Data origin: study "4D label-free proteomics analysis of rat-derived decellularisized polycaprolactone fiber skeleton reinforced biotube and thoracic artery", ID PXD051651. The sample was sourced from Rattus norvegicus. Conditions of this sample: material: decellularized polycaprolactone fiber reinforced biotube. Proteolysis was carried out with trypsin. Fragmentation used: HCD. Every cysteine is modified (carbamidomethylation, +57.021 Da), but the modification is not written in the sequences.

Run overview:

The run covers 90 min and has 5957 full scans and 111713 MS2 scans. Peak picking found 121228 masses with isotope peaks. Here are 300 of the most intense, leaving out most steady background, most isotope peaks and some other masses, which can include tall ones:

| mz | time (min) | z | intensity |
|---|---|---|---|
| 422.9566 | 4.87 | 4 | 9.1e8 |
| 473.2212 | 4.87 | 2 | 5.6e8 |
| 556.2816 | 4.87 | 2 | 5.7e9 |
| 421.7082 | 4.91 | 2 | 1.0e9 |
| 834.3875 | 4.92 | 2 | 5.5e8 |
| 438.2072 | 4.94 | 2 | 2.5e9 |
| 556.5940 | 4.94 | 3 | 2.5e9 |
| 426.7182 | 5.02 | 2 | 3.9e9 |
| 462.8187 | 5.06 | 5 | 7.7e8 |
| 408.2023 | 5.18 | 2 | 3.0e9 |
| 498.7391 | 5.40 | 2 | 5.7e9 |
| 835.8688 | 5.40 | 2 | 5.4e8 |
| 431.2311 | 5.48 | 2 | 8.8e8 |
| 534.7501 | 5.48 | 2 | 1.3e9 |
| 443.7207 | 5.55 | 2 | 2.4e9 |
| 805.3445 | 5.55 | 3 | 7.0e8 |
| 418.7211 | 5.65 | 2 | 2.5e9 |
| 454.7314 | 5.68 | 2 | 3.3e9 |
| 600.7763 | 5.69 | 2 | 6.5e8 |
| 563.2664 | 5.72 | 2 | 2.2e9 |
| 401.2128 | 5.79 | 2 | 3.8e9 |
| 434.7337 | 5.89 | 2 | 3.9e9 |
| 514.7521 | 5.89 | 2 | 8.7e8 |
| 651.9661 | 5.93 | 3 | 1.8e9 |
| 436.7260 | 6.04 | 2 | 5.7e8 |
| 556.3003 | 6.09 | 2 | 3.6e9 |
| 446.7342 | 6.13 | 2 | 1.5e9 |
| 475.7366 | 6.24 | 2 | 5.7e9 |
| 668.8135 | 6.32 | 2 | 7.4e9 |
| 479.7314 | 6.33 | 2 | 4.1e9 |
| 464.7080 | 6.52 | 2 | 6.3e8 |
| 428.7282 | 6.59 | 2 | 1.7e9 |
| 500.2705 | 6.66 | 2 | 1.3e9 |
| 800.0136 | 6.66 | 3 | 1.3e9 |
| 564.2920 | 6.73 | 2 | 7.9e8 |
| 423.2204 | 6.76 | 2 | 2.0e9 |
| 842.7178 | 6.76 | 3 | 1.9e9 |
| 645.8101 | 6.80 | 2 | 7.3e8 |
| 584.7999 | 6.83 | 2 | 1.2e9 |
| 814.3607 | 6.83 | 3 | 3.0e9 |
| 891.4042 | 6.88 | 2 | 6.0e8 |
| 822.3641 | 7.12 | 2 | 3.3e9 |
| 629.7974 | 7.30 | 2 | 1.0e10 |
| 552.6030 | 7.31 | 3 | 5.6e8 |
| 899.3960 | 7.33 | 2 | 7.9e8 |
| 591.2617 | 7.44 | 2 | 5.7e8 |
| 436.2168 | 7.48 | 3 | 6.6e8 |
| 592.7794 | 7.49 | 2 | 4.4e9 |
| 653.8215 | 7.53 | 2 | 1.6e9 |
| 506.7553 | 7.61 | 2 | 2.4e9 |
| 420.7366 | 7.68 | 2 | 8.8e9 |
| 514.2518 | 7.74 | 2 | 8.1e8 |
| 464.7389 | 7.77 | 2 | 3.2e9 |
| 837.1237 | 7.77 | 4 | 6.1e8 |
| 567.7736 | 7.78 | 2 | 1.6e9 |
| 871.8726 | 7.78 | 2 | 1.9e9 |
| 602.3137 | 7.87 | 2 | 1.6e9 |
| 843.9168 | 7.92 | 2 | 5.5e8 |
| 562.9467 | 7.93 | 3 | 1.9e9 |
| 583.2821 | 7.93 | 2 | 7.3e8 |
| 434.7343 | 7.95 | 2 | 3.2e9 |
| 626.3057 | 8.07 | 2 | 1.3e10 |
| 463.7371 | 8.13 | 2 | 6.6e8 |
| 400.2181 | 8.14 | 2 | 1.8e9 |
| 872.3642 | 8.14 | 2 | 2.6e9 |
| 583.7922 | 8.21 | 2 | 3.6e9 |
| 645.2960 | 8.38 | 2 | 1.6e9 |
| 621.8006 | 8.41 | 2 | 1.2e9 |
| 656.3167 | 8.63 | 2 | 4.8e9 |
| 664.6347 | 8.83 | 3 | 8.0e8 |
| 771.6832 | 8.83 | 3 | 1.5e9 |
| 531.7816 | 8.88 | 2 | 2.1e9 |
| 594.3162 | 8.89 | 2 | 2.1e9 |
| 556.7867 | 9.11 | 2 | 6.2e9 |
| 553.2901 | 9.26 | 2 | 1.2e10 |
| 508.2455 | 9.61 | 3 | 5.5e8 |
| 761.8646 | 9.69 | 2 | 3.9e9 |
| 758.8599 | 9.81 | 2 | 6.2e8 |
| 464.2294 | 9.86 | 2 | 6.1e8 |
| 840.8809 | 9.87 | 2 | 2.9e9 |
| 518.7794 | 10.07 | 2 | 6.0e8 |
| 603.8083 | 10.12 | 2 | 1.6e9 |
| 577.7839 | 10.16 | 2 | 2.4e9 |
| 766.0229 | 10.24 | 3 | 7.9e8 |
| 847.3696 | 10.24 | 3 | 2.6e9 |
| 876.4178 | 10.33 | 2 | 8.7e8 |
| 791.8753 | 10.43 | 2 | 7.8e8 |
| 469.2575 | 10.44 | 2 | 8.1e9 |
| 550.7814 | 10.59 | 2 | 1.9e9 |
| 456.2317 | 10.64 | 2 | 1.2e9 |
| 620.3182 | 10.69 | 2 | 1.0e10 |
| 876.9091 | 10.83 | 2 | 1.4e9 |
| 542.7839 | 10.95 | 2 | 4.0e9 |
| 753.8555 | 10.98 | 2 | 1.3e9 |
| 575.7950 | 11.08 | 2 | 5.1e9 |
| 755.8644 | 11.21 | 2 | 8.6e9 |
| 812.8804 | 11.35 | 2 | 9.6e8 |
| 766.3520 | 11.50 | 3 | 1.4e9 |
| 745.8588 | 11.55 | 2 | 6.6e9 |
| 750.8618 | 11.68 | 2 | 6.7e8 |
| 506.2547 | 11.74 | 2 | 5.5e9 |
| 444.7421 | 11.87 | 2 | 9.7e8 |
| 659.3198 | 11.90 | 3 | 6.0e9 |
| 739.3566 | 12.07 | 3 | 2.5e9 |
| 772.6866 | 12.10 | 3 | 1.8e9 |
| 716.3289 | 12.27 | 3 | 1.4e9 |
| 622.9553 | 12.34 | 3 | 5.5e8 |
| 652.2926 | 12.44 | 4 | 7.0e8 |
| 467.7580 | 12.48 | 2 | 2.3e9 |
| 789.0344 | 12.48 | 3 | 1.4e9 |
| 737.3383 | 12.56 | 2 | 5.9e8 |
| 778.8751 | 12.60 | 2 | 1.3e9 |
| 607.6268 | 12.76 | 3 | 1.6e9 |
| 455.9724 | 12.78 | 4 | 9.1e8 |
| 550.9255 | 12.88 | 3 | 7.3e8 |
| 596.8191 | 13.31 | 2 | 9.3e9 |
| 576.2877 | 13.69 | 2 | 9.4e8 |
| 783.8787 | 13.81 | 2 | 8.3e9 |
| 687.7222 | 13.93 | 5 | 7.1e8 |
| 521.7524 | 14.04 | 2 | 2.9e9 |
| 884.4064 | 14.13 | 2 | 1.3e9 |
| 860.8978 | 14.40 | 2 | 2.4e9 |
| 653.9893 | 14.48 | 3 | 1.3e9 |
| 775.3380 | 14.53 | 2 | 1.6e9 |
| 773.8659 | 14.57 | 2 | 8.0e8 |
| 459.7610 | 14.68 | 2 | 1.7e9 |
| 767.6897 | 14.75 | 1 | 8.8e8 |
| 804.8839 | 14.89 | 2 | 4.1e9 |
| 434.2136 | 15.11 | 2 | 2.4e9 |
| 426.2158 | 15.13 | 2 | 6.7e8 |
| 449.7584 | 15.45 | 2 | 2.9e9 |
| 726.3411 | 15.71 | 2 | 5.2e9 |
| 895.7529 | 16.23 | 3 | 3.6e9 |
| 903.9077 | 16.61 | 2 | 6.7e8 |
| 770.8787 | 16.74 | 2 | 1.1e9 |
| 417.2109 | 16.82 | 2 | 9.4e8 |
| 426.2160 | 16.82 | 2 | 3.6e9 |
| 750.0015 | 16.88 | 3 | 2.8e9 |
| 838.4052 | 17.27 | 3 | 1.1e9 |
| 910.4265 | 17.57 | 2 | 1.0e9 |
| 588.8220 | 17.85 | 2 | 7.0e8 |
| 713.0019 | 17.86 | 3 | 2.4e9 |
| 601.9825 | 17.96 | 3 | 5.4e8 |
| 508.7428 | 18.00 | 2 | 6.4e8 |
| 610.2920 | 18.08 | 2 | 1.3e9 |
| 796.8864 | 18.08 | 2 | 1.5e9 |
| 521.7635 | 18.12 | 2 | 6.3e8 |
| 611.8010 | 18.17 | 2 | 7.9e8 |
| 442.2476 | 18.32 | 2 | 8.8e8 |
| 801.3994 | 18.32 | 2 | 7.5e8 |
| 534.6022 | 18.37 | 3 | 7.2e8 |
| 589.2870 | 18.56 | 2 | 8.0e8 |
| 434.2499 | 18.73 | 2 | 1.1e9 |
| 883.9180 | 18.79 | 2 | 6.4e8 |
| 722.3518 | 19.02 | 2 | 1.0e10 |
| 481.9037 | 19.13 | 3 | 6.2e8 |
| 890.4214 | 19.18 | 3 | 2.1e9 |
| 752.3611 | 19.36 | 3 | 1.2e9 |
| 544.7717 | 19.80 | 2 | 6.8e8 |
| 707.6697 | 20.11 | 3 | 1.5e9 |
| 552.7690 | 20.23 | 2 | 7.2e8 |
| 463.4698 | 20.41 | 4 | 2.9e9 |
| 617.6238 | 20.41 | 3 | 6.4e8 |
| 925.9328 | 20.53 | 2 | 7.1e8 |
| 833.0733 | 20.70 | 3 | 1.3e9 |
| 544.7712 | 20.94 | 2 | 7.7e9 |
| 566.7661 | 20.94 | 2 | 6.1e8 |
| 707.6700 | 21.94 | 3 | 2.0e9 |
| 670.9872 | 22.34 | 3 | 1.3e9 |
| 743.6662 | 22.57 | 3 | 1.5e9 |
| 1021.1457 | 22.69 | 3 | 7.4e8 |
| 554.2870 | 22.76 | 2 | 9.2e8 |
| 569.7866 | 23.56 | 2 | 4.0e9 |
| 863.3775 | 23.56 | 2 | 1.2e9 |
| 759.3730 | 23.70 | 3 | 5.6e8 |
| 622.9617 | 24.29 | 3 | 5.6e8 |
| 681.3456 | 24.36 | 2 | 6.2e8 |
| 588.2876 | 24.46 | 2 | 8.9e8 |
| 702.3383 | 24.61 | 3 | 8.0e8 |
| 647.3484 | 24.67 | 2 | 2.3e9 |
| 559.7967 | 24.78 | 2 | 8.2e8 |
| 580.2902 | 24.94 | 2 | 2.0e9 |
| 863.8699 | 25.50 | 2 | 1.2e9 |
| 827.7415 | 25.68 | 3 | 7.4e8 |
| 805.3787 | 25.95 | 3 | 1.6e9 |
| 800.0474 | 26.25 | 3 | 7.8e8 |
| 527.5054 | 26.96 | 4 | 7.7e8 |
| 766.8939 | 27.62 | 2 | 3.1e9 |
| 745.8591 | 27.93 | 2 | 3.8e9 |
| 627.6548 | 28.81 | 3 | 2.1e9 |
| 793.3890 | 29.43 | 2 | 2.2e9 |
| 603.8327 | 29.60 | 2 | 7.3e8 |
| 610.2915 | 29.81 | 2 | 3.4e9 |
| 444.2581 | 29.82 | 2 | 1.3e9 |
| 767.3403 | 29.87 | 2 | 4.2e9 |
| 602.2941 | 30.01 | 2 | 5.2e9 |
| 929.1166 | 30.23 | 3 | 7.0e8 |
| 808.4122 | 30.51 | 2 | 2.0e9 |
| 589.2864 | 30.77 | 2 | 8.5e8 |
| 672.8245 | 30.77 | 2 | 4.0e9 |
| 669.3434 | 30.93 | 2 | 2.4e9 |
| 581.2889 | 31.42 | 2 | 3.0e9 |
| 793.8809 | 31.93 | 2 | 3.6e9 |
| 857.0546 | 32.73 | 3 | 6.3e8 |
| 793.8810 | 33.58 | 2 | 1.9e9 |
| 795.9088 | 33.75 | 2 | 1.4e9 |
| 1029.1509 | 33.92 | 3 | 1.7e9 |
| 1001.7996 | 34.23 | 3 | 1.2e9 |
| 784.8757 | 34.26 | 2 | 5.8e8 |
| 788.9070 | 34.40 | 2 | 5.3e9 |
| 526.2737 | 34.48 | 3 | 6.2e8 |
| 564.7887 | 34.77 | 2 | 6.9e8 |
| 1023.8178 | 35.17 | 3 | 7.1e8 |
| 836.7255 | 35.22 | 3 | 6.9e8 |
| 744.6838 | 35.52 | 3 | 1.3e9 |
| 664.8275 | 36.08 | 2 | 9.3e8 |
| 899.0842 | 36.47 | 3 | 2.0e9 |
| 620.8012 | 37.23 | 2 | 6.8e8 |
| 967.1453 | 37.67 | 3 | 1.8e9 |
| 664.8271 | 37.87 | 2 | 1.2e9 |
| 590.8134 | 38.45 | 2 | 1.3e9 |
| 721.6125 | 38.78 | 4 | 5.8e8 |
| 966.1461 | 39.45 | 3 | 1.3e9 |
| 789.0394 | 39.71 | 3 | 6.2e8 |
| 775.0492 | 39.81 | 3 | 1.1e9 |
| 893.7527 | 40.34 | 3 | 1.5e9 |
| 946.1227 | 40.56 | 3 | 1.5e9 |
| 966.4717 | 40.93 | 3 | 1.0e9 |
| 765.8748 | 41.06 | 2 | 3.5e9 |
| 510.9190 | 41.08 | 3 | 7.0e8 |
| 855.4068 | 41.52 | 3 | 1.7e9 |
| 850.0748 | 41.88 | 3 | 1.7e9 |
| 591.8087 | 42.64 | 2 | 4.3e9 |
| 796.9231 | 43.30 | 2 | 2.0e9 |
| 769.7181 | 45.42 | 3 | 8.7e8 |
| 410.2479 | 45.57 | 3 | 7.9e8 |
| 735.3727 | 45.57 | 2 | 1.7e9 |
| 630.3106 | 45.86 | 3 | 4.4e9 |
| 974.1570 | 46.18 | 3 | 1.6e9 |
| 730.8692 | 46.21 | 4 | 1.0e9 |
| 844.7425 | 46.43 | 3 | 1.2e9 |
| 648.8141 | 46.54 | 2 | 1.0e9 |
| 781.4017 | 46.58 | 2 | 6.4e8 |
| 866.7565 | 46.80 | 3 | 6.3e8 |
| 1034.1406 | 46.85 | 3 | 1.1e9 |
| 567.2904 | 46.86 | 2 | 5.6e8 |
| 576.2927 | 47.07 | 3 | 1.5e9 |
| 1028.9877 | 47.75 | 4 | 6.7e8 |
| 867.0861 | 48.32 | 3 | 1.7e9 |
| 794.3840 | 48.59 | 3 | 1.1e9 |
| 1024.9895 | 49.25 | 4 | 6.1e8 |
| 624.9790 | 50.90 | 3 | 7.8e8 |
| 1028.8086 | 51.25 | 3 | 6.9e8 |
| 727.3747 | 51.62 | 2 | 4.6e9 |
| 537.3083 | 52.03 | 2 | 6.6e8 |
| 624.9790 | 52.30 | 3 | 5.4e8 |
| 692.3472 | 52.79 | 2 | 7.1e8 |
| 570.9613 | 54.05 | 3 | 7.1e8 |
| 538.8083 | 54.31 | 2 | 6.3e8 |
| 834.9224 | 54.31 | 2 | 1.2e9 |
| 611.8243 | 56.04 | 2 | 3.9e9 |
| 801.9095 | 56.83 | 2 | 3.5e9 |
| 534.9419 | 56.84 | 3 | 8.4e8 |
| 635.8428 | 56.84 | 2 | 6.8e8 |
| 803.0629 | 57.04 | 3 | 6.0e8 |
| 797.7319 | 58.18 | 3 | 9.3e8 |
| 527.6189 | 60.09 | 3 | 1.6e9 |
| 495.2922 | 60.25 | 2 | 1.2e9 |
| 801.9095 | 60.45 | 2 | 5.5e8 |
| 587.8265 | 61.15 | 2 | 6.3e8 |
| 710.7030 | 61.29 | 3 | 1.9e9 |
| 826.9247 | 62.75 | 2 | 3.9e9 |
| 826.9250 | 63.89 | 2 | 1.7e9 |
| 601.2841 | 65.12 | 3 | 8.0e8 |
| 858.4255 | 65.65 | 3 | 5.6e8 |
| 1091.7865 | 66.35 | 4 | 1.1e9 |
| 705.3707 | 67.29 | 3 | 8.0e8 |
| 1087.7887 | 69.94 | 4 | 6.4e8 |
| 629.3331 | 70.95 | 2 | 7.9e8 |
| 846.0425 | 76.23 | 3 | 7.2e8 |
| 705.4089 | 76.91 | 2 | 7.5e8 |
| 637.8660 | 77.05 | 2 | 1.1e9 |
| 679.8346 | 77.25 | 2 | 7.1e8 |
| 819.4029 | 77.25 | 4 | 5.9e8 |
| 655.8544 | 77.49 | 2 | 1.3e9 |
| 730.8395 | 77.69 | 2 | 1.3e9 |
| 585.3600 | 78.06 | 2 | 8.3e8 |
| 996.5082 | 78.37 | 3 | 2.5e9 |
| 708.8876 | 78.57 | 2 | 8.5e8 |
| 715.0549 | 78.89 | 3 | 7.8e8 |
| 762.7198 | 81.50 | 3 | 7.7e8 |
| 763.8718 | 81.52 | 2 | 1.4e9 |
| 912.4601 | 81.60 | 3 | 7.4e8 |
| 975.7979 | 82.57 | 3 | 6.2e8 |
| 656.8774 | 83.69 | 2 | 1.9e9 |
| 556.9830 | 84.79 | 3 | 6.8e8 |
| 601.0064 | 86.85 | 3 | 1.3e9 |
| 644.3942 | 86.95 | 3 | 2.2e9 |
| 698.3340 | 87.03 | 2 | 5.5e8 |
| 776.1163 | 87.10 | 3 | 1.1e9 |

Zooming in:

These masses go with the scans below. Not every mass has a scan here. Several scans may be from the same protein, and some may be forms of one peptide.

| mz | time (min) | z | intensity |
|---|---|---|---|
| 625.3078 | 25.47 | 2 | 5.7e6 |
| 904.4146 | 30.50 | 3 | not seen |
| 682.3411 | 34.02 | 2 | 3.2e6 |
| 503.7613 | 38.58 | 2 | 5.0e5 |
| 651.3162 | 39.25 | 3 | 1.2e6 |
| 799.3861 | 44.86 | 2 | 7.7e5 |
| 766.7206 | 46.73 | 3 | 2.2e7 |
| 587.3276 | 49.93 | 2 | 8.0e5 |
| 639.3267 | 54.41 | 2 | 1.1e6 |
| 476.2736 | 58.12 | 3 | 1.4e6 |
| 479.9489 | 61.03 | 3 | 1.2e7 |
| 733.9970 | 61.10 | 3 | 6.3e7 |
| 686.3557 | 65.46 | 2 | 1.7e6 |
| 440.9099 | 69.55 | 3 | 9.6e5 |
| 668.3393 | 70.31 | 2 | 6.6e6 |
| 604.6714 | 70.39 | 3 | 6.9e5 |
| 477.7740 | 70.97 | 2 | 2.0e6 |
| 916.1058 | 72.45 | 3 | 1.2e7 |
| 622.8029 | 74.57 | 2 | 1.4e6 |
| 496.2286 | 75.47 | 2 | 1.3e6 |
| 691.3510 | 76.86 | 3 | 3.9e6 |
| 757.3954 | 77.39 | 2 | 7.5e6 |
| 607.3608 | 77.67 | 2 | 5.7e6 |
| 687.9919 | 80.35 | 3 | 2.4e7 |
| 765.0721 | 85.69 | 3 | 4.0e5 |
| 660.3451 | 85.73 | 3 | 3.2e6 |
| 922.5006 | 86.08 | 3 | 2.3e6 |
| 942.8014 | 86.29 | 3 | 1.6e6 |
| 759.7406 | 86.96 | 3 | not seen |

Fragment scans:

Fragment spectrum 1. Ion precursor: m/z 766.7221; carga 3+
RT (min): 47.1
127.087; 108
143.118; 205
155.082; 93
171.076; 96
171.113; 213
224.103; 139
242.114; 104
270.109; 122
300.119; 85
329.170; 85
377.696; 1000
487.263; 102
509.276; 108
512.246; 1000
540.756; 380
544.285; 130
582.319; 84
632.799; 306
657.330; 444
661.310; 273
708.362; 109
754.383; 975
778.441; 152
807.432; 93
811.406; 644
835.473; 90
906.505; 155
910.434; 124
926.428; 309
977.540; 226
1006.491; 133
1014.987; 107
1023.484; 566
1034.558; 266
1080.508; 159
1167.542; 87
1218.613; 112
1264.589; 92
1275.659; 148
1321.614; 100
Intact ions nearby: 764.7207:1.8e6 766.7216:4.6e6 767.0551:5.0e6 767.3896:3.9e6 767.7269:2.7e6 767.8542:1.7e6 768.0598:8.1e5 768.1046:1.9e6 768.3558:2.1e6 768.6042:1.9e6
Interpretation: GLNM[+15.9949]AATFLGNNTAIQELFTR
Est. probability: 60%
Source protein: a variant or close relative of Tubulin beta-5 chain (Tubb5, P69897), if the peptide is right
Explained peaks: 143.12 -> a2; 171.11 -> b2; 906.51 -> y7; 977.54 -> y8; 1321.61 -> b13

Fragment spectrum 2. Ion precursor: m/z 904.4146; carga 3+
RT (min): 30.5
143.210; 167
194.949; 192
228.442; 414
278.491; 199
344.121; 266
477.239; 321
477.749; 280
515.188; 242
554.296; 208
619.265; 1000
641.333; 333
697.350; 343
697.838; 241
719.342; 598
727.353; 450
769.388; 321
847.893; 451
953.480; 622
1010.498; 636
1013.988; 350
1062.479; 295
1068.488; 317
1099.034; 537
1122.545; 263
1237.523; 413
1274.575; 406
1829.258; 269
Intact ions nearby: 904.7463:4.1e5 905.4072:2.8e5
Interpretation: no reliable match

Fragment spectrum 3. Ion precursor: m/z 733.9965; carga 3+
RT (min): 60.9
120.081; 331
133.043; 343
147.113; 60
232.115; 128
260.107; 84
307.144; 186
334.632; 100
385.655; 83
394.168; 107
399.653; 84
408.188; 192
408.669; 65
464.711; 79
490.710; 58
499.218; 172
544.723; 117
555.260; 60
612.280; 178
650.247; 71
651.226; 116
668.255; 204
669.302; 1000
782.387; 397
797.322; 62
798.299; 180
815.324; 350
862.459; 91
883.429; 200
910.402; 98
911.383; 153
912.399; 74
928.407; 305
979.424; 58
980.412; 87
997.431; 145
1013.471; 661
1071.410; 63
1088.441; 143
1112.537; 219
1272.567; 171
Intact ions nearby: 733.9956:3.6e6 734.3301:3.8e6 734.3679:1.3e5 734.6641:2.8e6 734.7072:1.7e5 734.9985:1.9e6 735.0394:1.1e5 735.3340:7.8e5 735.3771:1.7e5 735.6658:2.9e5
Interpretation: unidentified

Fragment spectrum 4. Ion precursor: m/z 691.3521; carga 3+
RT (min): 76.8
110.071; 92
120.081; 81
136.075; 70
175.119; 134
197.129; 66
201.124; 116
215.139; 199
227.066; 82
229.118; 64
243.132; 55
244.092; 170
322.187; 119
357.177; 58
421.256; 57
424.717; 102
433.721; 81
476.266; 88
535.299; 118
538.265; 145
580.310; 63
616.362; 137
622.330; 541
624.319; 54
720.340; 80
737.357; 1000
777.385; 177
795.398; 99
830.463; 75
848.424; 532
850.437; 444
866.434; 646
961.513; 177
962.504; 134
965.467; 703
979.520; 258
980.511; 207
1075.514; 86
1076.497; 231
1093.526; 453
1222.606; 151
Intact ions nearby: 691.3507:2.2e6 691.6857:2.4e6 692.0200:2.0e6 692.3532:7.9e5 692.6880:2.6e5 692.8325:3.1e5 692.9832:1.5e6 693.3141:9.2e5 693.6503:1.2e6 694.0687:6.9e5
Interpretation: ELSLHTNALQDLDSNVFR
Est. probability: 99%
Source protein: Leucine-rich repeat-containing protein 15 (Lrrc15, Q8R5M3)
Explained peaks: 110.07 -> imm. H; 120.08 -> imm. F; 175.12 -> y1; 201.12 -> int LS; 215.14 -> a2; 229.12 -> int DL; 243.13 -> b2; 244.09 -> int QD; 322.19 -> y2; 357.18 -> int LQD; 421.26 -> y3; 424.72 -> b8-18^2+; 433.72 -> b8^2+; 535.30 -> y4; 538.27 -> y9-18^2+; 580.31 -> b5; 622.33 -> y5; 737.36 -> y6; 777.39 -> b7-18; 795.40 -> b7; 848.42 -> b8-18; 850.44 -> y7; 866.43 -> b8; 961.51 -> b9-18; 965.47 -> y8; 979.52 -> b9; 1075.51 -> y9-18; 1076.50 -> y9-17; 1093.53 -> y9; 1222.61 -> b11

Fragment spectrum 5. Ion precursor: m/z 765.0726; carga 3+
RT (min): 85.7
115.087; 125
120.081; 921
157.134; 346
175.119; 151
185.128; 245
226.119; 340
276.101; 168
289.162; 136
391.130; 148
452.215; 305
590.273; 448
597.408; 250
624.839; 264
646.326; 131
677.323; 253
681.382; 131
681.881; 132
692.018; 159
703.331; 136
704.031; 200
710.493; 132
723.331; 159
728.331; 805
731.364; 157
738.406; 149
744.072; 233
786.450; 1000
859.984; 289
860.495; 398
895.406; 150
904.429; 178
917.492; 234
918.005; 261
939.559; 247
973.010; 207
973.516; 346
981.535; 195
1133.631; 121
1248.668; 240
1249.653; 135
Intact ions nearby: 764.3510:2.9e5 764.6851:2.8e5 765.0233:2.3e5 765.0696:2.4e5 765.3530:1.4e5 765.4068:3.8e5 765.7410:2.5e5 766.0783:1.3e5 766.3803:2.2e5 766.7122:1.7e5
Interpretation: ALM[+15.9949]QDFPLIDGHNDLPLVLR
Est. probability: 99%
Source protein: Dipeptidase 2 (Dpep2, Q5M872)
Explained peaks: 120.08 -> imm. F; 157.13 -> a2; 175.12 -> y1; 185.13 -> b2; 276.10 -> int M[+15.9949]Q; 391.13 -> int M[+15.9949]QD; 597.41 -> y5; 624.84 -> y11^2+; 681.38 -> y12^2+; 681.88 -> y12^2+ M+1; 710.49 -> y6; 786.45 -> y14^2+; 859.98 -> y15^2+; 917.49 -> y16^2+; 939.56 -> y8; 973.01 -> y17-17^2+; 973.52 -> y17-17^2+ M+1; 981.54 -> y17^2+; 1248.67 -> y11

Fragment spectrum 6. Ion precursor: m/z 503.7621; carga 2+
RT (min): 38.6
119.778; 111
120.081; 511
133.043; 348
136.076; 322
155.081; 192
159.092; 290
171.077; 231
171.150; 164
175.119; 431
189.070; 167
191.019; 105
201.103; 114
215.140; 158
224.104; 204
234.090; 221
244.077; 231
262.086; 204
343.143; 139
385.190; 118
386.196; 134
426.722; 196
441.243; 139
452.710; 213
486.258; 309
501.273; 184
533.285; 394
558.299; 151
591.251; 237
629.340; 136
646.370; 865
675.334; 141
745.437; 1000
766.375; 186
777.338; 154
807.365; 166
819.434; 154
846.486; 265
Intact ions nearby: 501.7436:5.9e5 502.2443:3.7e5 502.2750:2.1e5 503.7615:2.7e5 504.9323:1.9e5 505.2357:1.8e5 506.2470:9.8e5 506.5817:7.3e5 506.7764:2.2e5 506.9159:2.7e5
Interpretation: CTVLMLNR
Est. probability: 99%
Source protein: Solute carrier family 35 member A1 (Slc35a1, A0A0G2JZH4)
Explained peaks: 133.04 -> a1; 175.12 -> y1; 234.09 -> a2; 244.08 -> b2-18; 262.09 -> b2; 343.14 -> b3-18; 533.29 -> y4; 629.34 -> y5-17; 646.37 -> y5; 745.44 -> y6; 846.49 -> y7

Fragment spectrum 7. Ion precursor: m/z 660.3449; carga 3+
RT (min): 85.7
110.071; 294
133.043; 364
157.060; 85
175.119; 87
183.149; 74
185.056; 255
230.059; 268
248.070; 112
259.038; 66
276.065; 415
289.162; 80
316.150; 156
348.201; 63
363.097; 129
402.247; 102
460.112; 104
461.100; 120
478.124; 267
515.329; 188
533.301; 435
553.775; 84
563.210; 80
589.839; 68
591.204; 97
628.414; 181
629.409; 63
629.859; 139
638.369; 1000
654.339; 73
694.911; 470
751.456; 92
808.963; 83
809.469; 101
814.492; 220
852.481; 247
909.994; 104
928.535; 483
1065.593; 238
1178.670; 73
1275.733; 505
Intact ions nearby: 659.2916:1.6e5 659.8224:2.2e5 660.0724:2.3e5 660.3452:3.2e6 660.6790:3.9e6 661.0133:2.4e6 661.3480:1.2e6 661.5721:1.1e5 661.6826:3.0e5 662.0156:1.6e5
Interpretation: CDSDILPLHNWLLLNR
Est. probability: 99%
Source protein: Leucine-rich repeat-containing protein 15 (Lrrc15, Q8R5M3)
Explained peaks: 110.07 -> imm. H; 133.04 -> a1; 175.12 -> y1; 248.07 -> a2; 276.07 -> b2; 289.16 -> y2; 316.15 -> int SDI; 348.20 -> int PLH; 363.10 -> b3; 402.25 -> y3; 460.11 -> b4-18; 478.12 -> b4; 515.33 -> y4; 533.30 -> y8^2+; 563.21 -> a5; 589.84 -> y9^2+; 591.20 -> b5; 628.41 -> y5; 629.86 -> y10-17^2+; 638.37 -> y10^2+; 654.34 -> prec-18^3+; 694.91 -> y11^2+; 751.46 -> y12^2+; 808.96 -> y13^2+; 809.47 -> y13^2+ M+1; 814.49 -> y6; 852.48 -> y14^2+; 909.99 -> y15^2+; 928.54 -> y7; 1065.59 -> y8; 1178.67 -> y9; 1275.73 -> y10

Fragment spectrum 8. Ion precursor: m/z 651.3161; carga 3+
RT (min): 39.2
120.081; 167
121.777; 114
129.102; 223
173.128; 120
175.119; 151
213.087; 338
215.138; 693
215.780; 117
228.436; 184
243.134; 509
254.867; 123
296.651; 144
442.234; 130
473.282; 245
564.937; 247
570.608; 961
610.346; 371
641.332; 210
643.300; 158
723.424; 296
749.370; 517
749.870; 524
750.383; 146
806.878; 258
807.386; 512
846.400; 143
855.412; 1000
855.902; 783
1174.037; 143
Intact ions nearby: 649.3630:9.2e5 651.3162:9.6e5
Interpretation: IEPDSESQDEVIHNIAR
Est. probability: 99%
Source protein: BH3-interacting domain death agonist (Bid, Q9JLT6)
Explained peaks: 175.12 -> y1; 213.09 -> int PD; 215.14 -> a2; 243.13 -> b2; 473.28 -> y4; 570.61 -> y15^3+; 610.35 -> y5; 641.33 -> y11^2+; 723.42 -> y6; 749.37 -> y13^2+; 749.87 -> y13^2+ M+1; 806.88 -> y14^2+; 846.40 -> y15-18^2+; 855.41 -> y15^2+

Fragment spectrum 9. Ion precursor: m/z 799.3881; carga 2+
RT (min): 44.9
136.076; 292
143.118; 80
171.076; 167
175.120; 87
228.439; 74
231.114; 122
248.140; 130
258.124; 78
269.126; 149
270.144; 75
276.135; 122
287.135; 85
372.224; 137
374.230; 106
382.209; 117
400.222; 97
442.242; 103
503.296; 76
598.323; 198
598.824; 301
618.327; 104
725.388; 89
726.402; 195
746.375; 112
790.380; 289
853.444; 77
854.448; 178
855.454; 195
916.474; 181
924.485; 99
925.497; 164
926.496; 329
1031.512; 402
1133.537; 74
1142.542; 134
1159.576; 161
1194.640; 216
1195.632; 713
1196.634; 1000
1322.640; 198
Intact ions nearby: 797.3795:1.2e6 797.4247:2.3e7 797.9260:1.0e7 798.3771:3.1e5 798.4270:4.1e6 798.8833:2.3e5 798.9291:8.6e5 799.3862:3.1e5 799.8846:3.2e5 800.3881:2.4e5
Interpretation: QFYQN[+0.9840]GLQDTNLR
Est. probability: 90%
Source protein: Dipeptidase 2 (Dpep2, Q5M872)
Explained peaks: 136.08 -> imm. Y; 175.12 -> y1; 248.14 -> a2; 258.12 -> b2-18; 276.14 -> b2; 503.30 -> y4; 618.33 -> y5; 746.38 -> y6; 790.38 -> prec-18^2+; 1031.51 -> y9; 1142.54 -> y10-17; 1159.58 -> y10; 1322.64 -> y11

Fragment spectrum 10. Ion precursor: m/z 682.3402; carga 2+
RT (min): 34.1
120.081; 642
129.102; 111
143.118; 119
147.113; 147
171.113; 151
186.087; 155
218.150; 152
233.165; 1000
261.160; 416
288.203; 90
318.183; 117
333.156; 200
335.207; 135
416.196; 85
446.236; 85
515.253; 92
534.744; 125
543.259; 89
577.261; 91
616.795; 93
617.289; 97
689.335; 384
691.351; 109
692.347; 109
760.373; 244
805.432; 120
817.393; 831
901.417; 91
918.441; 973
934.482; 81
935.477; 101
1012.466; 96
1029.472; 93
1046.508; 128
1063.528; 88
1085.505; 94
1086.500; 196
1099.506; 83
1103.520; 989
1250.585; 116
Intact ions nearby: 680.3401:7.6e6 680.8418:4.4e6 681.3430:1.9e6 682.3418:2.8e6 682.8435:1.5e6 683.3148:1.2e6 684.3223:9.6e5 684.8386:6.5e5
Interpretation: IFGQTGAGNNWAK
Est. probability: 99%
Source protein: a variant or close relative of Tubulin beta-5 chain (Tubb5, P69897)
Explained peaks: 120.08 -> imm. F; 129.10 -> y1-18; 147.11 -> y1; 186.09 -> int GQ; 218.15 -> y2; 233.17 -> a2; 261.16 -> b2; 318.18 -> b3; 333.16 -> int FGQ; 446.24 -> b4; 543.26 -> y11-18^2+; 616.80 -> y12-18^2+; 617.29 -> y12-17^2+; 689.34 -> y6; 760.37 -> y7; 817.39 -> y8; 901.42 -> y9-17; 918.44 -> y9; 1029.47 -> y10-17; 1046.51 -> y10; 1085.51 -> y11-18; 1086.50 -> y11-17; 1103.52 -> y11; 1250.59 -> y12

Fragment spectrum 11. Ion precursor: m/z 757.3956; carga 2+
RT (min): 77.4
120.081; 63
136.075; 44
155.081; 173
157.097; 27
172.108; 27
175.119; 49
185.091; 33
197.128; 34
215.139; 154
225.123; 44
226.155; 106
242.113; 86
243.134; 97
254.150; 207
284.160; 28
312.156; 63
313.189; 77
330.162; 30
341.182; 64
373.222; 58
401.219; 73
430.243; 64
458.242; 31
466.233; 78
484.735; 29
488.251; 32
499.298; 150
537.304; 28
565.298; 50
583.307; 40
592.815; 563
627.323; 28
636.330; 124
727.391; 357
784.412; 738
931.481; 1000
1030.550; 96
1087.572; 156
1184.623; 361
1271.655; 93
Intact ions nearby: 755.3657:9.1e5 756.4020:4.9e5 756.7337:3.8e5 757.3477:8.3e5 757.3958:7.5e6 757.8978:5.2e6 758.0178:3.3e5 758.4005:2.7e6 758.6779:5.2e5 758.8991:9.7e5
Interpretation: ELSPGVFGPMPNLR
Est. probability: 99%
Source protein: Leucine-rich repeat-containing protein 15 (Lrrc15, Q8R5M3)
Explained peaks: 120.08 -> imm. F; 155.08 -> int PG; 157.10 -> int GV; 175.12 -> y1; 185.09 -> int SP; 215.14 -> a2; 225.12 -> b2-18; 242.11 -> int SPG; 243.13 -> b2; 254.15 -> int PGV; 312.16 -> b3-18; 330.16 -> b3; 341.18 -> int SPGV; 401.22 -> int PGVF; 458.24 -> int PGVFG; 466.23 -> b5-18; 499.30 -> y4; 565.30 -> b6-18; 583.31 -> b6; 592.82 -> y11^2+; 627.32 -> y12-18^2+; 636.33 -> y12^2+; 727.39 -> y6; 784.41 -> y7; 931.48 -> y8; 1030.55 -> y9; 1087.57 -> y10; 1184.62 -> y11; 1271.66 -> y12

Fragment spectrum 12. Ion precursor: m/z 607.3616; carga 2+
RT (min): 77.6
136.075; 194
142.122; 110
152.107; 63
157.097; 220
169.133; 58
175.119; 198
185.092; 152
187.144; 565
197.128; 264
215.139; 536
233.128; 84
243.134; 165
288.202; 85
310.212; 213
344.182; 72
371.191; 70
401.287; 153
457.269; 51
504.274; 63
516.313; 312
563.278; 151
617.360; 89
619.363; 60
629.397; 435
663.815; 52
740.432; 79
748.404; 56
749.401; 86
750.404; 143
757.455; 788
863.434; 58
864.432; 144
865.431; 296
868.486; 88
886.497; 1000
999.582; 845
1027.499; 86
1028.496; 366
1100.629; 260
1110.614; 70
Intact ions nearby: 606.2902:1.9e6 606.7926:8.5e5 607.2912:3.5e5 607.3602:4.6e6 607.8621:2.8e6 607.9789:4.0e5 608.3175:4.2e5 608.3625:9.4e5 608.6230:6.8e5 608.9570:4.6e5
Interpretation: LTLEQIDLIR
Est. probability: 99%
Source protein: Dipeptidase 2 (Dpep2, Q5M872)
Explained peaks: 175.12 -> y1; 187.14 -> a2; 197.13 -> b2-18; 215.14 -> b2; 243.13 -> int LE; 288.20 -> y2; 310.21 -> b3-18; 344.18 -> int TLE; 371.19 -> int LEQ; 401.29 -> y3; 457.27 -> b4; 516.31 -> y4; 629.40 -> y5; 740.43 -> y6-17; 757.46 -> y6; 868.49 -> y7-18; 886.50 -> y7; 999.58 -> y8; 1100.63 -> y9

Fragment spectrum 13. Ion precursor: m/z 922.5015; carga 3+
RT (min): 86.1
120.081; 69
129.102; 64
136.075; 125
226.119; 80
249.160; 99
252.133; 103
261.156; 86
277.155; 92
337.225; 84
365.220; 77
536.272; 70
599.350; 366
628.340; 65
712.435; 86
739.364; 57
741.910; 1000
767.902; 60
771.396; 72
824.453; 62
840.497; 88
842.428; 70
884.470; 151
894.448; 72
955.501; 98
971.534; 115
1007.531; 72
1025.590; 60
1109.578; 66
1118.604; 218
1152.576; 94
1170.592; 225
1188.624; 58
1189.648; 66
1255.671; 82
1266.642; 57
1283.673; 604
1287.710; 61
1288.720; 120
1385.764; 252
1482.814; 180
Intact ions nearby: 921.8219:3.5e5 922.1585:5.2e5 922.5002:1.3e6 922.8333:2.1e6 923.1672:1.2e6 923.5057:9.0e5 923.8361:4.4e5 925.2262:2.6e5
Interpretation: LYLSNNHISQLPPGIFMQLPQLNK
Est. probability: 99%
Source protein: Leucine-rich repeat-containing protein 15 (Lrrc15, Q8R5M3)
Explained peaks: 120.08 -> imm. F; 129.10 -> y1-18; 136.08 -> imm. Y; 226.12 -> int PQ; 249.16 -> a2; 252.13 -> int PPG; 261.16 -> y2; 277.16 -> b2; 365.22 -> int LPPG; 599.35 -> y5; 712.44 -> y6; 741.91 -> y13^2+; 767.90 -> b14^2+; 824.45 -> b15^2+; 840.50 -> y7; 955.50 -> b8; 971.53 -> y8; 1118.60 -> y9; 1152.58 -> b10-18; 1170.59 -> b10; 1188.62 -> y21^2+; 1266.64 -> b11-17; 1283.67 -> b11; 1288.72 -> y11; 1385.76 -> y12; 1482.81 -> y13

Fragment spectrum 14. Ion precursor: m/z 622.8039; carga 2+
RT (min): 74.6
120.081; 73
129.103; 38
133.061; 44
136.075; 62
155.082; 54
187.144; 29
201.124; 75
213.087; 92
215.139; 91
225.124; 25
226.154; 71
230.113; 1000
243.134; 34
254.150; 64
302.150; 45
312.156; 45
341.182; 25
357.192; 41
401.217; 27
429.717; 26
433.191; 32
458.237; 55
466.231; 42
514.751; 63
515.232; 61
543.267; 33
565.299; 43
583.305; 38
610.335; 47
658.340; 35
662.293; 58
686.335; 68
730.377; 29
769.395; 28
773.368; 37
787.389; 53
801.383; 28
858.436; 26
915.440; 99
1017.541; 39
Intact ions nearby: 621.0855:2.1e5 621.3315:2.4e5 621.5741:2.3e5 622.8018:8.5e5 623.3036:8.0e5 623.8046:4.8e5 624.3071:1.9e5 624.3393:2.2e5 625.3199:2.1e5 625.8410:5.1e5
Against scan 11, the neutral mass is about 269.18 Da lighter. Recurring here: that scan's b2 and b6. Moved by the same mass: scan 11's y4 to 230.11 (y2 here), y7 to 515.23 (y5 here), y8 to 662.29 (y6 here), y11 to 915.44 (y9 here).
Interpretation: ELSPGVFGPMPN
Est. probability: 99%
Source protein: Leucine-rich repeat-containing protein 15 (Lrrc15, Q8R5M3)
Explained peaks: 120.08 -> imm. F; 133.06 -> y1; 155.08 -> int PG; 201.12 -> int LS; 213.09 -> y2-17; 215.14 -> a2; 225.12 -> b2-18; 230.11 -> y2; 243.13 -> b2; 254.15 -> int PGV; 302.15 -> int FGP; 312.16 -> b3-18; 341.18 -> int SPGV; 401.22 -> int PGVF; 433.19 -> int FGPM; 458.24 -> int PGVFG; 466.23 -> b5-18; 515.23 -> y5; 565.30 -> b6-18; 583.31 -> b6; 662.29 -> y6; 730.38 -> b7; 769.40 -> b8-18; 787.39 -> b8; 915.44 -> y9

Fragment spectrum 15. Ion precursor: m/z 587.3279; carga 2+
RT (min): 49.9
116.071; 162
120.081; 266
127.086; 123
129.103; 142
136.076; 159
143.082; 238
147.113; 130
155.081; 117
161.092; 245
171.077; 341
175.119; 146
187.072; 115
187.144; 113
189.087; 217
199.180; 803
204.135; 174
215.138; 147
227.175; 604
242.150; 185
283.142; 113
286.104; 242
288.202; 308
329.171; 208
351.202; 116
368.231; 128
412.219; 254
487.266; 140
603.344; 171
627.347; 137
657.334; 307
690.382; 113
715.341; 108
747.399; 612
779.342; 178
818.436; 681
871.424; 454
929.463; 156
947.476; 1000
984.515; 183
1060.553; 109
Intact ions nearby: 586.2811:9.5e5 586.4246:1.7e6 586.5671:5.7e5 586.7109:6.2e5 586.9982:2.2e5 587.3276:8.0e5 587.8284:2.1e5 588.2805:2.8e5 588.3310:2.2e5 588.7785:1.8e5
Interpretation: LLEAGSSLDLR
Est. probability: 99%
Source protein: Palmitoyltransferase (Zdhhc13, Q2TGJ6)
Explained peaks: 175.12 -> y1; 199.18 -> a2; 227.18 -> b2; 288.20 -> y2; 603.34 -> y5; 690.38 -> y6; 747.40 -> y7; 818.44 -> y8; 929.46 -> y9-18; 947.48 -> y9; 1060.55 -> y10

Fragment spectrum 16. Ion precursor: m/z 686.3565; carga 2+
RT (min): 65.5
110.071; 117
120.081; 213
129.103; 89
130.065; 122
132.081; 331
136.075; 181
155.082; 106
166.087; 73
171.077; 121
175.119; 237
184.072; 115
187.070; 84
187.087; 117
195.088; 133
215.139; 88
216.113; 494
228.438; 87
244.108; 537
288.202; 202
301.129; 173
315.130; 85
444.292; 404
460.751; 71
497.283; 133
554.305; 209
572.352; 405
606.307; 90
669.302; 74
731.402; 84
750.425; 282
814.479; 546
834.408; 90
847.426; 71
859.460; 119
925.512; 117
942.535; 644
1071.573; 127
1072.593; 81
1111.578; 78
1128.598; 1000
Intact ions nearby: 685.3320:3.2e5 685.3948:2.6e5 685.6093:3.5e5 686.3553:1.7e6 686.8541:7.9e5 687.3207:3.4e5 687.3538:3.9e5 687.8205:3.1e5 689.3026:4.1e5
Interpretation: GWGEQELQGVLR
Est. probability: 99%
Source protein: Dipeptidase 2 (Dpep2, Q5M872) (or a close relative)
Explained peaks: 175.12 -> y1; 187.07 -> int GE; 216.11 -> a2; 244.11 -> b2; 288.20 -> y2; 301.13 -> b3; 315.13 -> int GEQ; 444.29 -> y4; 572.35 -> y5; 814.48 -> y7; 925.51 -> y8-17; 942.54 -> y8; 1071.57 -> y9; 1111.58 -> y10-17; 1128.60 -> y10

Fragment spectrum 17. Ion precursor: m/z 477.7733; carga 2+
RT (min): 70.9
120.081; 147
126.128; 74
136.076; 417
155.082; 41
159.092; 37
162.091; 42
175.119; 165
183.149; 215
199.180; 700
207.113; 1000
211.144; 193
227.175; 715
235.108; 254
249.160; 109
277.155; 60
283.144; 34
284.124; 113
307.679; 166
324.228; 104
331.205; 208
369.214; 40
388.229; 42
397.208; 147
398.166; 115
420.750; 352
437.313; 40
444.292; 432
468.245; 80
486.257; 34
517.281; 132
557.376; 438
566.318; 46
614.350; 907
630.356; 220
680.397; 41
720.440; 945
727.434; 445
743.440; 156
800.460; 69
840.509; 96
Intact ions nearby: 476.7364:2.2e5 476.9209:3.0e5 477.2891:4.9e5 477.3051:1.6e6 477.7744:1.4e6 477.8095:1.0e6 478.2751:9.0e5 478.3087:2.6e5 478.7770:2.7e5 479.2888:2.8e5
Interpretation: SFYLLGVR
Est. probability: 98%
Source protein: Dipeptidase 2 (Dpep2, Q5M872)
Explained peaks: 120.08 -> imm. F; 136.08 -> imm. Y; 175.12 -> y1; 199.18 -> int LL-28; 207.11 -> a2; 227.18 -> int LL; 235.11 -> b2; 249.16 -> int YL-28; 277.16 -> int YL; 331.21 -> y3; 398.17 -> b3; 444.29 -> y4; 557.38 -> y5; 720.44 -> y6

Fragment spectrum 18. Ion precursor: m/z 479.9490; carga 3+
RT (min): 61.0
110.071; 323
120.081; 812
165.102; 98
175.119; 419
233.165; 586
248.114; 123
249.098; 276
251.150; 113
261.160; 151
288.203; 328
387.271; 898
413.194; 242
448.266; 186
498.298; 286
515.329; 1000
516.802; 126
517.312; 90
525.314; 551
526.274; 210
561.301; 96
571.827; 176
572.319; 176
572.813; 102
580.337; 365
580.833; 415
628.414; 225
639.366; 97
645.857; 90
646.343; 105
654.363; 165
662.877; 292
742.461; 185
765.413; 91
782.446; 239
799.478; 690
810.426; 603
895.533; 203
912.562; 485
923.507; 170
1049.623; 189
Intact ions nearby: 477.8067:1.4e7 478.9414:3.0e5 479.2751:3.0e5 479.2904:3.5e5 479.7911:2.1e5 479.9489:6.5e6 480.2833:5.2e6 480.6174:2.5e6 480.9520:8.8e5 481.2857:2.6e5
Interpretation: LFQHLGNLQVLR
Est. probability: 99%
Source protein: Leucine-rich repeat-containing protein 15 (Lrrc15, Q8R5M3)
Explained peaks: 110.07 -> imm. H; 120.08 -> imm. F; 175.12 -> y1; 233.17 -> a2; 251.15 -> int HL; 261.16 -> b2; 288.20 -> y2; 387.27 -> y3; 413.19 -> int FQH; 498.30 -> y4-17; 515.33 -> y4; 516.80 -> y9-17^2+; 525.31 -> y9^2+; 526.27 -> b4; 580.83 -> y10-17^2+; 628.41 -> y5; 639.37 -> b5; 654.36 -> y11-17^2+; 662.88 -> y11^2+; 742.46 -> y6; 782.45 -> y7-17; 799.48 -> y7; 810.43 -> b7; 895.53 -> y8-17; 912.56 -> y8; 923.51 -> b8; 1049.62 -> y9

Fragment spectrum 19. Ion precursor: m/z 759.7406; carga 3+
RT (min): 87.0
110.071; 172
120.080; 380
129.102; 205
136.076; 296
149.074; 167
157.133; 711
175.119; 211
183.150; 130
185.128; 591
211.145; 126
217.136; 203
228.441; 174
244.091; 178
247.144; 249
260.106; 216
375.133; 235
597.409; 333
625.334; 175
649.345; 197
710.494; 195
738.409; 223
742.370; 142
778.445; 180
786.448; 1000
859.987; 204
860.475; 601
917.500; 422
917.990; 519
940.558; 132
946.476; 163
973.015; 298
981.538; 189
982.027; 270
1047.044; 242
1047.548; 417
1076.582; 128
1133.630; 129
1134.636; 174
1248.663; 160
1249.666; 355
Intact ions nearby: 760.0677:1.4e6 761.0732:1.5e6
Against scan 5, the neutral mass is about 16.00 Da lighter. Shared peaks include scan 5's y1, y5, y6, y11, y14^2+, y15^2+, y16^2+ and y17^2+.
Interpretation: ALMQDFPLIDGHNDLPLVLR
Est. probability: 99%
Source protein: Dipeptidase 2 (Dpep2, Q5M872)
Explained peaks: 110.07 -> imm. H; 120.08 -> imm. F; 157.13 -> a2; 175.12 -> y1; 183.15 -> int PL-28; 185.13 -> b2; 211.15 -> int PL; 244.09 -> int QD; 260.11 -> int MQ; 375.13 -> int MQD; 597.41 -> y5; 710.49 -> y6; 786.45 -> y14^2+; 859.99 -> y15^2+; 917.50 -> y16^2+; 973.02 -> y17-17^2+; 981.54 -> y17^2+; 1047.04 -> y18^2+; 1047.55 -> y18^2+ M+1; 1133.63 -> y10; 1134.64 -> y10 M+1; 1248.66 -> y11

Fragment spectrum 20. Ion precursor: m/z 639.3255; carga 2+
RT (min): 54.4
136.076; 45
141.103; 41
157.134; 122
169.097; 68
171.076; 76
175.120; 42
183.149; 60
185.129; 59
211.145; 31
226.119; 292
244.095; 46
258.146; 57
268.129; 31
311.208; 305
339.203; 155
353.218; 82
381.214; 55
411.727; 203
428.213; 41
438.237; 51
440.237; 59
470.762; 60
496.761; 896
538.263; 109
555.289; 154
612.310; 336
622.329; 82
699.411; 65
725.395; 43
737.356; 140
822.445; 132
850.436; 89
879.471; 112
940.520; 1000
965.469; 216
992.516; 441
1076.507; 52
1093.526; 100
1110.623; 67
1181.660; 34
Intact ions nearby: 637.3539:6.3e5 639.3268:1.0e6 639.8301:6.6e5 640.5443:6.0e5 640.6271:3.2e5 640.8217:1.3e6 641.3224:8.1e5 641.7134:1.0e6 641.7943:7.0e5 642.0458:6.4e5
Against scan 4, the neutral mass is about 794.40 Da lighter. Recurring here: that scan's y1, y5, y6, y7, y8 and y9. Moved by the same mass: that scan's b11 to 428.21 (b4 here).
Interpretation: ALQDLDSNVFR
Est. probability: 99%
Source protein: Leucine-rich repeat-containing protein 15 (Lrrc15, Q8R5M3)
Explained peaks: 157.13 -> a2; 175.12 -> y1; 185.13 -> b2; 428.21 -> b4; 538.26 -> y9-18^2+; 622.33 -> y5; 737.36 -> y6; 850.44 -> y7; 965.47 -> y8; 1076.51 -> y9-17; 1093.53 -> y9

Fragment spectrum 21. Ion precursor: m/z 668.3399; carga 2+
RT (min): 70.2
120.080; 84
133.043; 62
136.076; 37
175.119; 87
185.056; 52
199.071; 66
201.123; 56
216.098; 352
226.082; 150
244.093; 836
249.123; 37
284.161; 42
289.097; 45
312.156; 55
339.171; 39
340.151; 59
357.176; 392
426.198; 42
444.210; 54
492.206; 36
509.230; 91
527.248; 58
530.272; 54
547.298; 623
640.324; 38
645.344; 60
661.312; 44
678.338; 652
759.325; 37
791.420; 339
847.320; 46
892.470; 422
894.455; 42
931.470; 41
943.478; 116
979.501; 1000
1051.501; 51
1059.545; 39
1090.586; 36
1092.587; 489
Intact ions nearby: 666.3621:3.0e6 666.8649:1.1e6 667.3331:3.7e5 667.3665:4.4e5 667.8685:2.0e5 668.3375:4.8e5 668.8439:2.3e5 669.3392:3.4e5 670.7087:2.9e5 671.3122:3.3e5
Interpretation: NELSTIMPGAFR
Est. probability: 99%
Source protein: Leucine-rich repeat-containing protein 15 (Lrrc15, Q8R5M3)
Explained peaks: 120.08 -> imm. F; 175.12 -> y1; 201.12 -> int LS; 216.10 -> a2; 226.08 -> b2-18; 244.09 -> b2; 340.15 -> b3-17; 357.18 -> b3; 426.20 -> b4-18; 444.21 -> b4; 527.25 -> b5-18; 530.27 -> y5-17; 547.30 -> y5; 640.32 -> b6-18; 661.31 -> y6-17; 678.34 -> y6; 791.42 -> y7; 892.47 -> y8; 979.50 -> y9; 1092.59 -> y10

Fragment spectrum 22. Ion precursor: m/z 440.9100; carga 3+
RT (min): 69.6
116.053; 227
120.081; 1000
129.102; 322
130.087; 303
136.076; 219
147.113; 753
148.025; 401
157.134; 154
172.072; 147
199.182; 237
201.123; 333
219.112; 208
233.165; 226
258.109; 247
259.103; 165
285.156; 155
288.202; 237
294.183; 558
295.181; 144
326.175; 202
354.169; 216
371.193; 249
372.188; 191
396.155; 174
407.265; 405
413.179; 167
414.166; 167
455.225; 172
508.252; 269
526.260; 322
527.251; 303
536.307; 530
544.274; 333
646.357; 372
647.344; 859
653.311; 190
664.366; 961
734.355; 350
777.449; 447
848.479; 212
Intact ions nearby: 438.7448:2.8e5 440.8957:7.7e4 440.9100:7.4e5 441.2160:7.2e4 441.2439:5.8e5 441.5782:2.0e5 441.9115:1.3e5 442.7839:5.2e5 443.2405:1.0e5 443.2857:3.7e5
Interpretation: IGNSTAIQELFK
Est. probability: 99%
Source protein: Tubulin beta-5 chain (Tubb5, P69897) (or a close relative)
Explained peaks: 120.08 -> imm. F; 129.10 -> y1-18; 130.09 -> y1-17; 147.11 -> y1; 172.07 -> int GN; 258.11 -> int QE; 259.10 -> int GNS; 285.16 -> b3; 294.18 -> y2; 371.19 -> int IQE; 372.19 -> b4; 407.27 -> y3; 455.23 -> b5-18; 526.26 -> b6-18; 527.25 -> b6-17; 536.31 -> y4; 544.27 -> b6; 646.36 -> y5-18; 647.34 -> y5-17; 664.37 -> y5; 777.45 -> y6; 848.48 -> y7

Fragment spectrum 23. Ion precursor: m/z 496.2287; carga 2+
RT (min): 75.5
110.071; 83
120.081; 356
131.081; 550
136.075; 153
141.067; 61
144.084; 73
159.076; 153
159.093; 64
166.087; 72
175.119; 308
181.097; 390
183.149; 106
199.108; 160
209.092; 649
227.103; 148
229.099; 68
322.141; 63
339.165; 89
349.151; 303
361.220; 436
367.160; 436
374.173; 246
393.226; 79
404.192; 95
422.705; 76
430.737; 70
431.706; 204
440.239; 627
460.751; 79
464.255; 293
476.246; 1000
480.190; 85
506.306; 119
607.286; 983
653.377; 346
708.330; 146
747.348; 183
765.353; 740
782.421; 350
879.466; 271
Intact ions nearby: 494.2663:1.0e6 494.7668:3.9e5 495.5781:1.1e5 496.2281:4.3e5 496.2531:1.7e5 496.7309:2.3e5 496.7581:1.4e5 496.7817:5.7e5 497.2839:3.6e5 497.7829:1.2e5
Interpretation: EPGTMDSVR
Est. probability: 99%
Source protein: Tubulin beta-5 chain (Tubb5, P69897) (or a close relative)
Explained peaks: 131.08 -> int GT-28; 141.07 -> int GT-18; 159.08 -> int GT; 175.12 -> y1; 199.11 -> a2; 209.09 -> b2-18; 227.10 -> b2; 361.22 -> y3; 367.16 -> b4-18; 374.17 -> y7-18^2+; 422.71 -> y8-18^2+; 431.71 -> y8^2+; 476.25 -> y4; 607.29 -> y5; 708.33 -> y6; 747.35 -> y7-18; 765.35 -> y7

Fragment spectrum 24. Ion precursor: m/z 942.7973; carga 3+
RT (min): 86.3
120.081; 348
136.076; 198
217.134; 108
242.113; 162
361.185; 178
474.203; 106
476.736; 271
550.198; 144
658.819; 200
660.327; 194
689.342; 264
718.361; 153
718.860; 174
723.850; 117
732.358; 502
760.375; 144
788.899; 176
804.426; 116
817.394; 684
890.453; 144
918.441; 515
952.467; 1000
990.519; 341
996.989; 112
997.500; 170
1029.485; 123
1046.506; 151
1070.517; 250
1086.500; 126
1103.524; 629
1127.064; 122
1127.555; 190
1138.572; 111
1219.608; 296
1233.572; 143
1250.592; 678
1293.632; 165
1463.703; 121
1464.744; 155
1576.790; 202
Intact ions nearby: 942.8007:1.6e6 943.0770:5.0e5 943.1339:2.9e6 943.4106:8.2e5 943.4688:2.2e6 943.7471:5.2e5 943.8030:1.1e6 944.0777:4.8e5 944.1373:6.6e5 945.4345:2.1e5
Relative to scan 10, the neutral mass is about 1462.70 Da heavier. Recurring here: that scan's y6, y7, y8, y9, y10, y11 and y12.
Interpretation: SGPFGQLFRPDNFIFGQTGAGNNWAK
Est. probability: 99%
Source protein: a variant or close relative of Tubulin beta-5 chain (Tubb5, P69897)
Explained peaks: 120.08 -> imm. F; 242.11 -> b3; 658.82 -> b12^2+; 689.34 -> y6; 723.85 -> b13-17^2+; 732.36 -> b13^2+; 760.38 -> y7; 788.90 -> b14^2+; 817.39 -> y8; 918.44 -> y9; 990.52 -> b9; 996.99 -> y18^2+; 1029.49 -> y10-17; 1046.51 -> y10; 1070.52 -> y19^2+; 1086.50 -> y11-17; 1103.52 -> y11; 1127.06 -> y20^2+; 1219.61 -> y22^2+; 1233.57 -> y12-17; 1250.59 -> y12; 1463.70 -> b13; 1576.79 -> b14

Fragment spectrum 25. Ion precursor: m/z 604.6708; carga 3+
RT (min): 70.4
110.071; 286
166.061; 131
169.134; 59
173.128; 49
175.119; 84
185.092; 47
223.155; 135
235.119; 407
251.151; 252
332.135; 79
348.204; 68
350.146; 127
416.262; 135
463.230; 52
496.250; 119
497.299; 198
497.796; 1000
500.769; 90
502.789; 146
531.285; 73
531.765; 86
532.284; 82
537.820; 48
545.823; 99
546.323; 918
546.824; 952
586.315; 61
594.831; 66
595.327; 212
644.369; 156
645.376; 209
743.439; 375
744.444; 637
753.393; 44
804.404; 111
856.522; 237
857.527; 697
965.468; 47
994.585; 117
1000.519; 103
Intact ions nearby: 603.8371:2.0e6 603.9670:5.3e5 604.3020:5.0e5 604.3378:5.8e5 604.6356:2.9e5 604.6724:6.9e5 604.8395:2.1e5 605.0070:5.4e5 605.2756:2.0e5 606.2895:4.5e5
Interpretation: LLQSSGLLPVAQQVCAK
Est. probability: 60%
Source protein: Transmembrane protein 214 (Tmem214, A1L1L2), if the peptide is right
Explained peaks: 500.77 -> y9^2+; 586.32 -> b6; 804.40 -> y7; 1000.52 -> y9

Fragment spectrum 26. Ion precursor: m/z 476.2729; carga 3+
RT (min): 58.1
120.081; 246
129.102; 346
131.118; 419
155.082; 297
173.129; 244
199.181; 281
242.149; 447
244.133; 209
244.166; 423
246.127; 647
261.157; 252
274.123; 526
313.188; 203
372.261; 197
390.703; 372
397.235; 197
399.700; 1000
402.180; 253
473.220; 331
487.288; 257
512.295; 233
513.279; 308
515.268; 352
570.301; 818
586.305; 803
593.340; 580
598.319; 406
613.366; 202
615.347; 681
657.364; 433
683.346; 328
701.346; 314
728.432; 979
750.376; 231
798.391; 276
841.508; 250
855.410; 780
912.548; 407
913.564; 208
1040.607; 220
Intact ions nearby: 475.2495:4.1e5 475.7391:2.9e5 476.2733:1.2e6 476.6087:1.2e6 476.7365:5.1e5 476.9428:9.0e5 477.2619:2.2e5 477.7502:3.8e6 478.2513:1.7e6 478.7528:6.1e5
Interpretation: ICIQAILQDKPK
Est. probability: 99%
Source protein: Transmembrane protein 214 (Tmem214, A1L1L2)
Explained peaks: 129.10 -> y1-18; 242.15 -> int IQ; 244.17 -> y2; 246.13 -> a2; 274.12 -> b2; 313.19 -> int IQA; 372.26 -> y3; 402.18 -> int CIQ; 473.22 -> int CIQA; 487.29 -> y4; 512.30 -> y9-17^2+; 515.27 -> b4; 586.31 -> b5; 598.32 -> y5-17; 615.35 -> y5; 657.36 -> y11^2+; 728.43 -> y6; 841.51 -> y7; 912.55 -> y8; 1040.61 -> y9

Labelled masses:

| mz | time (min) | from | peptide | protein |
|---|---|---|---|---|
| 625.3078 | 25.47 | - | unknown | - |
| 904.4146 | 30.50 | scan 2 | unknown | - |
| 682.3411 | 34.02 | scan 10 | IFGQTGAGNNWAK | a variant or close relative of Tubb5 |
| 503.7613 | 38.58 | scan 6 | CTVLMLNR | Slc35a1 |
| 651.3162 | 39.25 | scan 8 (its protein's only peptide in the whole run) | IEPDSESQDEVIHNIAR | Bid (rests on one peptide) |
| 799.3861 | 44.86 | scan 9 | QFYQN[+0.9840]GLQDTNLR | Dpep2 |
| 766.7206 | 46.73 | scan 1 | GLNM[+15.9949]AATFLGNNTAIQELFTR (uncertain) | a variant or close relative of Tubb5, if the peptide is right |
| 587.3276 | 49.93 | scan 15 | LLEAGSSLDLR | Zdhhc13 |
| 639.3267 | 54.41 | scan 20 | ALQDLDSNVFR | Lrrc15 |
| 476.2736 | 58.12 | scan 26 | ICIQAILQDKPK | Tmem214 |
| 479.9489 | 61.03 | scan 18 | LFQHLGNLQVLR | Lrrc15 |
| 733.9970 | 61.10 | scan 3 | unknown | - |
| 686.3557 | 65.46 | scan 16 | GWGEQELQGVLR | Dpep2 (or a close relative) |
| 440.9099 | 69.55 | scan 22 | IGNSTAIQELFK | Tubb5 (or a close relative) |
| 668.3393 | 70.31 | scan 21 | NELSTIMPGAFR | Lrrc15 |
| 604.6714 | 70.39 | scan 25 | LLQSSGLLPVAQQVCAK (uncertain) | Tmem214, if the peptide is right |
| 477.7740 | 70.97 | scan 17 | SFYLLGVR | Dpep2 |
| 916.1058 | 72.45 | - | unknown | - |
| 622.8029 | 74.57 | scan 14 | ELSPGVFGPMPN | Lrrc15 |
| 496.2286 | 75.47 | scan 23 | EPGTMDSVR | Tubb5 (or a close relative) |
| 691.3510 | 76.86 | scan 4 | ELSLHTNALQDLDSNVFR | Lrrc15 |
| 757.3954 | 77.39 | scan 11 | ELSPGVFGPMPNLR | Lrrc15 |
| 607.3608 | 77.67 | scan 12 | LTLEQIDLIR | Dpep2 |
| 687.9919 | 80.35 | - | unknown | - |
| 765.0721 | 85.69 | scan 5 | ALM[+15.9949]QDFPLIDGHNDLPLVLR | Dpep2 |
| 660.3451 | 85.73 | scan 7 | CDSDILPLHNWLLLNR | Lrrc15 |
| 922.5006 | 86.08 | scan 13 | LYLSNNHISQLPPGIFMQLPQLNK | Lrrc15 |
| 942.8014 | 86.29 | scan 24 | SGPFGQLFRPDNFIFGQTGAGNNWAK | a variant or close relative of Tubb5 |
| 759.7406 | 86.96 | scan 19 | ALMQDFPLIDGHNDLPLVLR | Dpep2 |

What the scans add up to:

- Scans 4, 7, 11, 13, 14, 18, 20 and 21: 8 peptides of Leucine-rich repeat-containing protein 15 (Lrrc15, Q8R5M3). These scans cover residues 87-98, 192-203, 250-273, 283-296, 345-362 and 427-442 of its 578 residues.
- Scans 5, 9, 12, 16, 17 and 19: 5 peptides of Dipeptidase 2 (Dpep2, Q5M872). These scans cover residues 79-111, 149-158, 203-210 and 380-391 of its 481 residues. 1 of the peptides could also come from a close relative.
- Scans 10, 22, 23 and 24: 4 peptides of Tubulin beta-5 chain (Tubb5, P69897) or of its close relatives. Scan 1 may belong here too.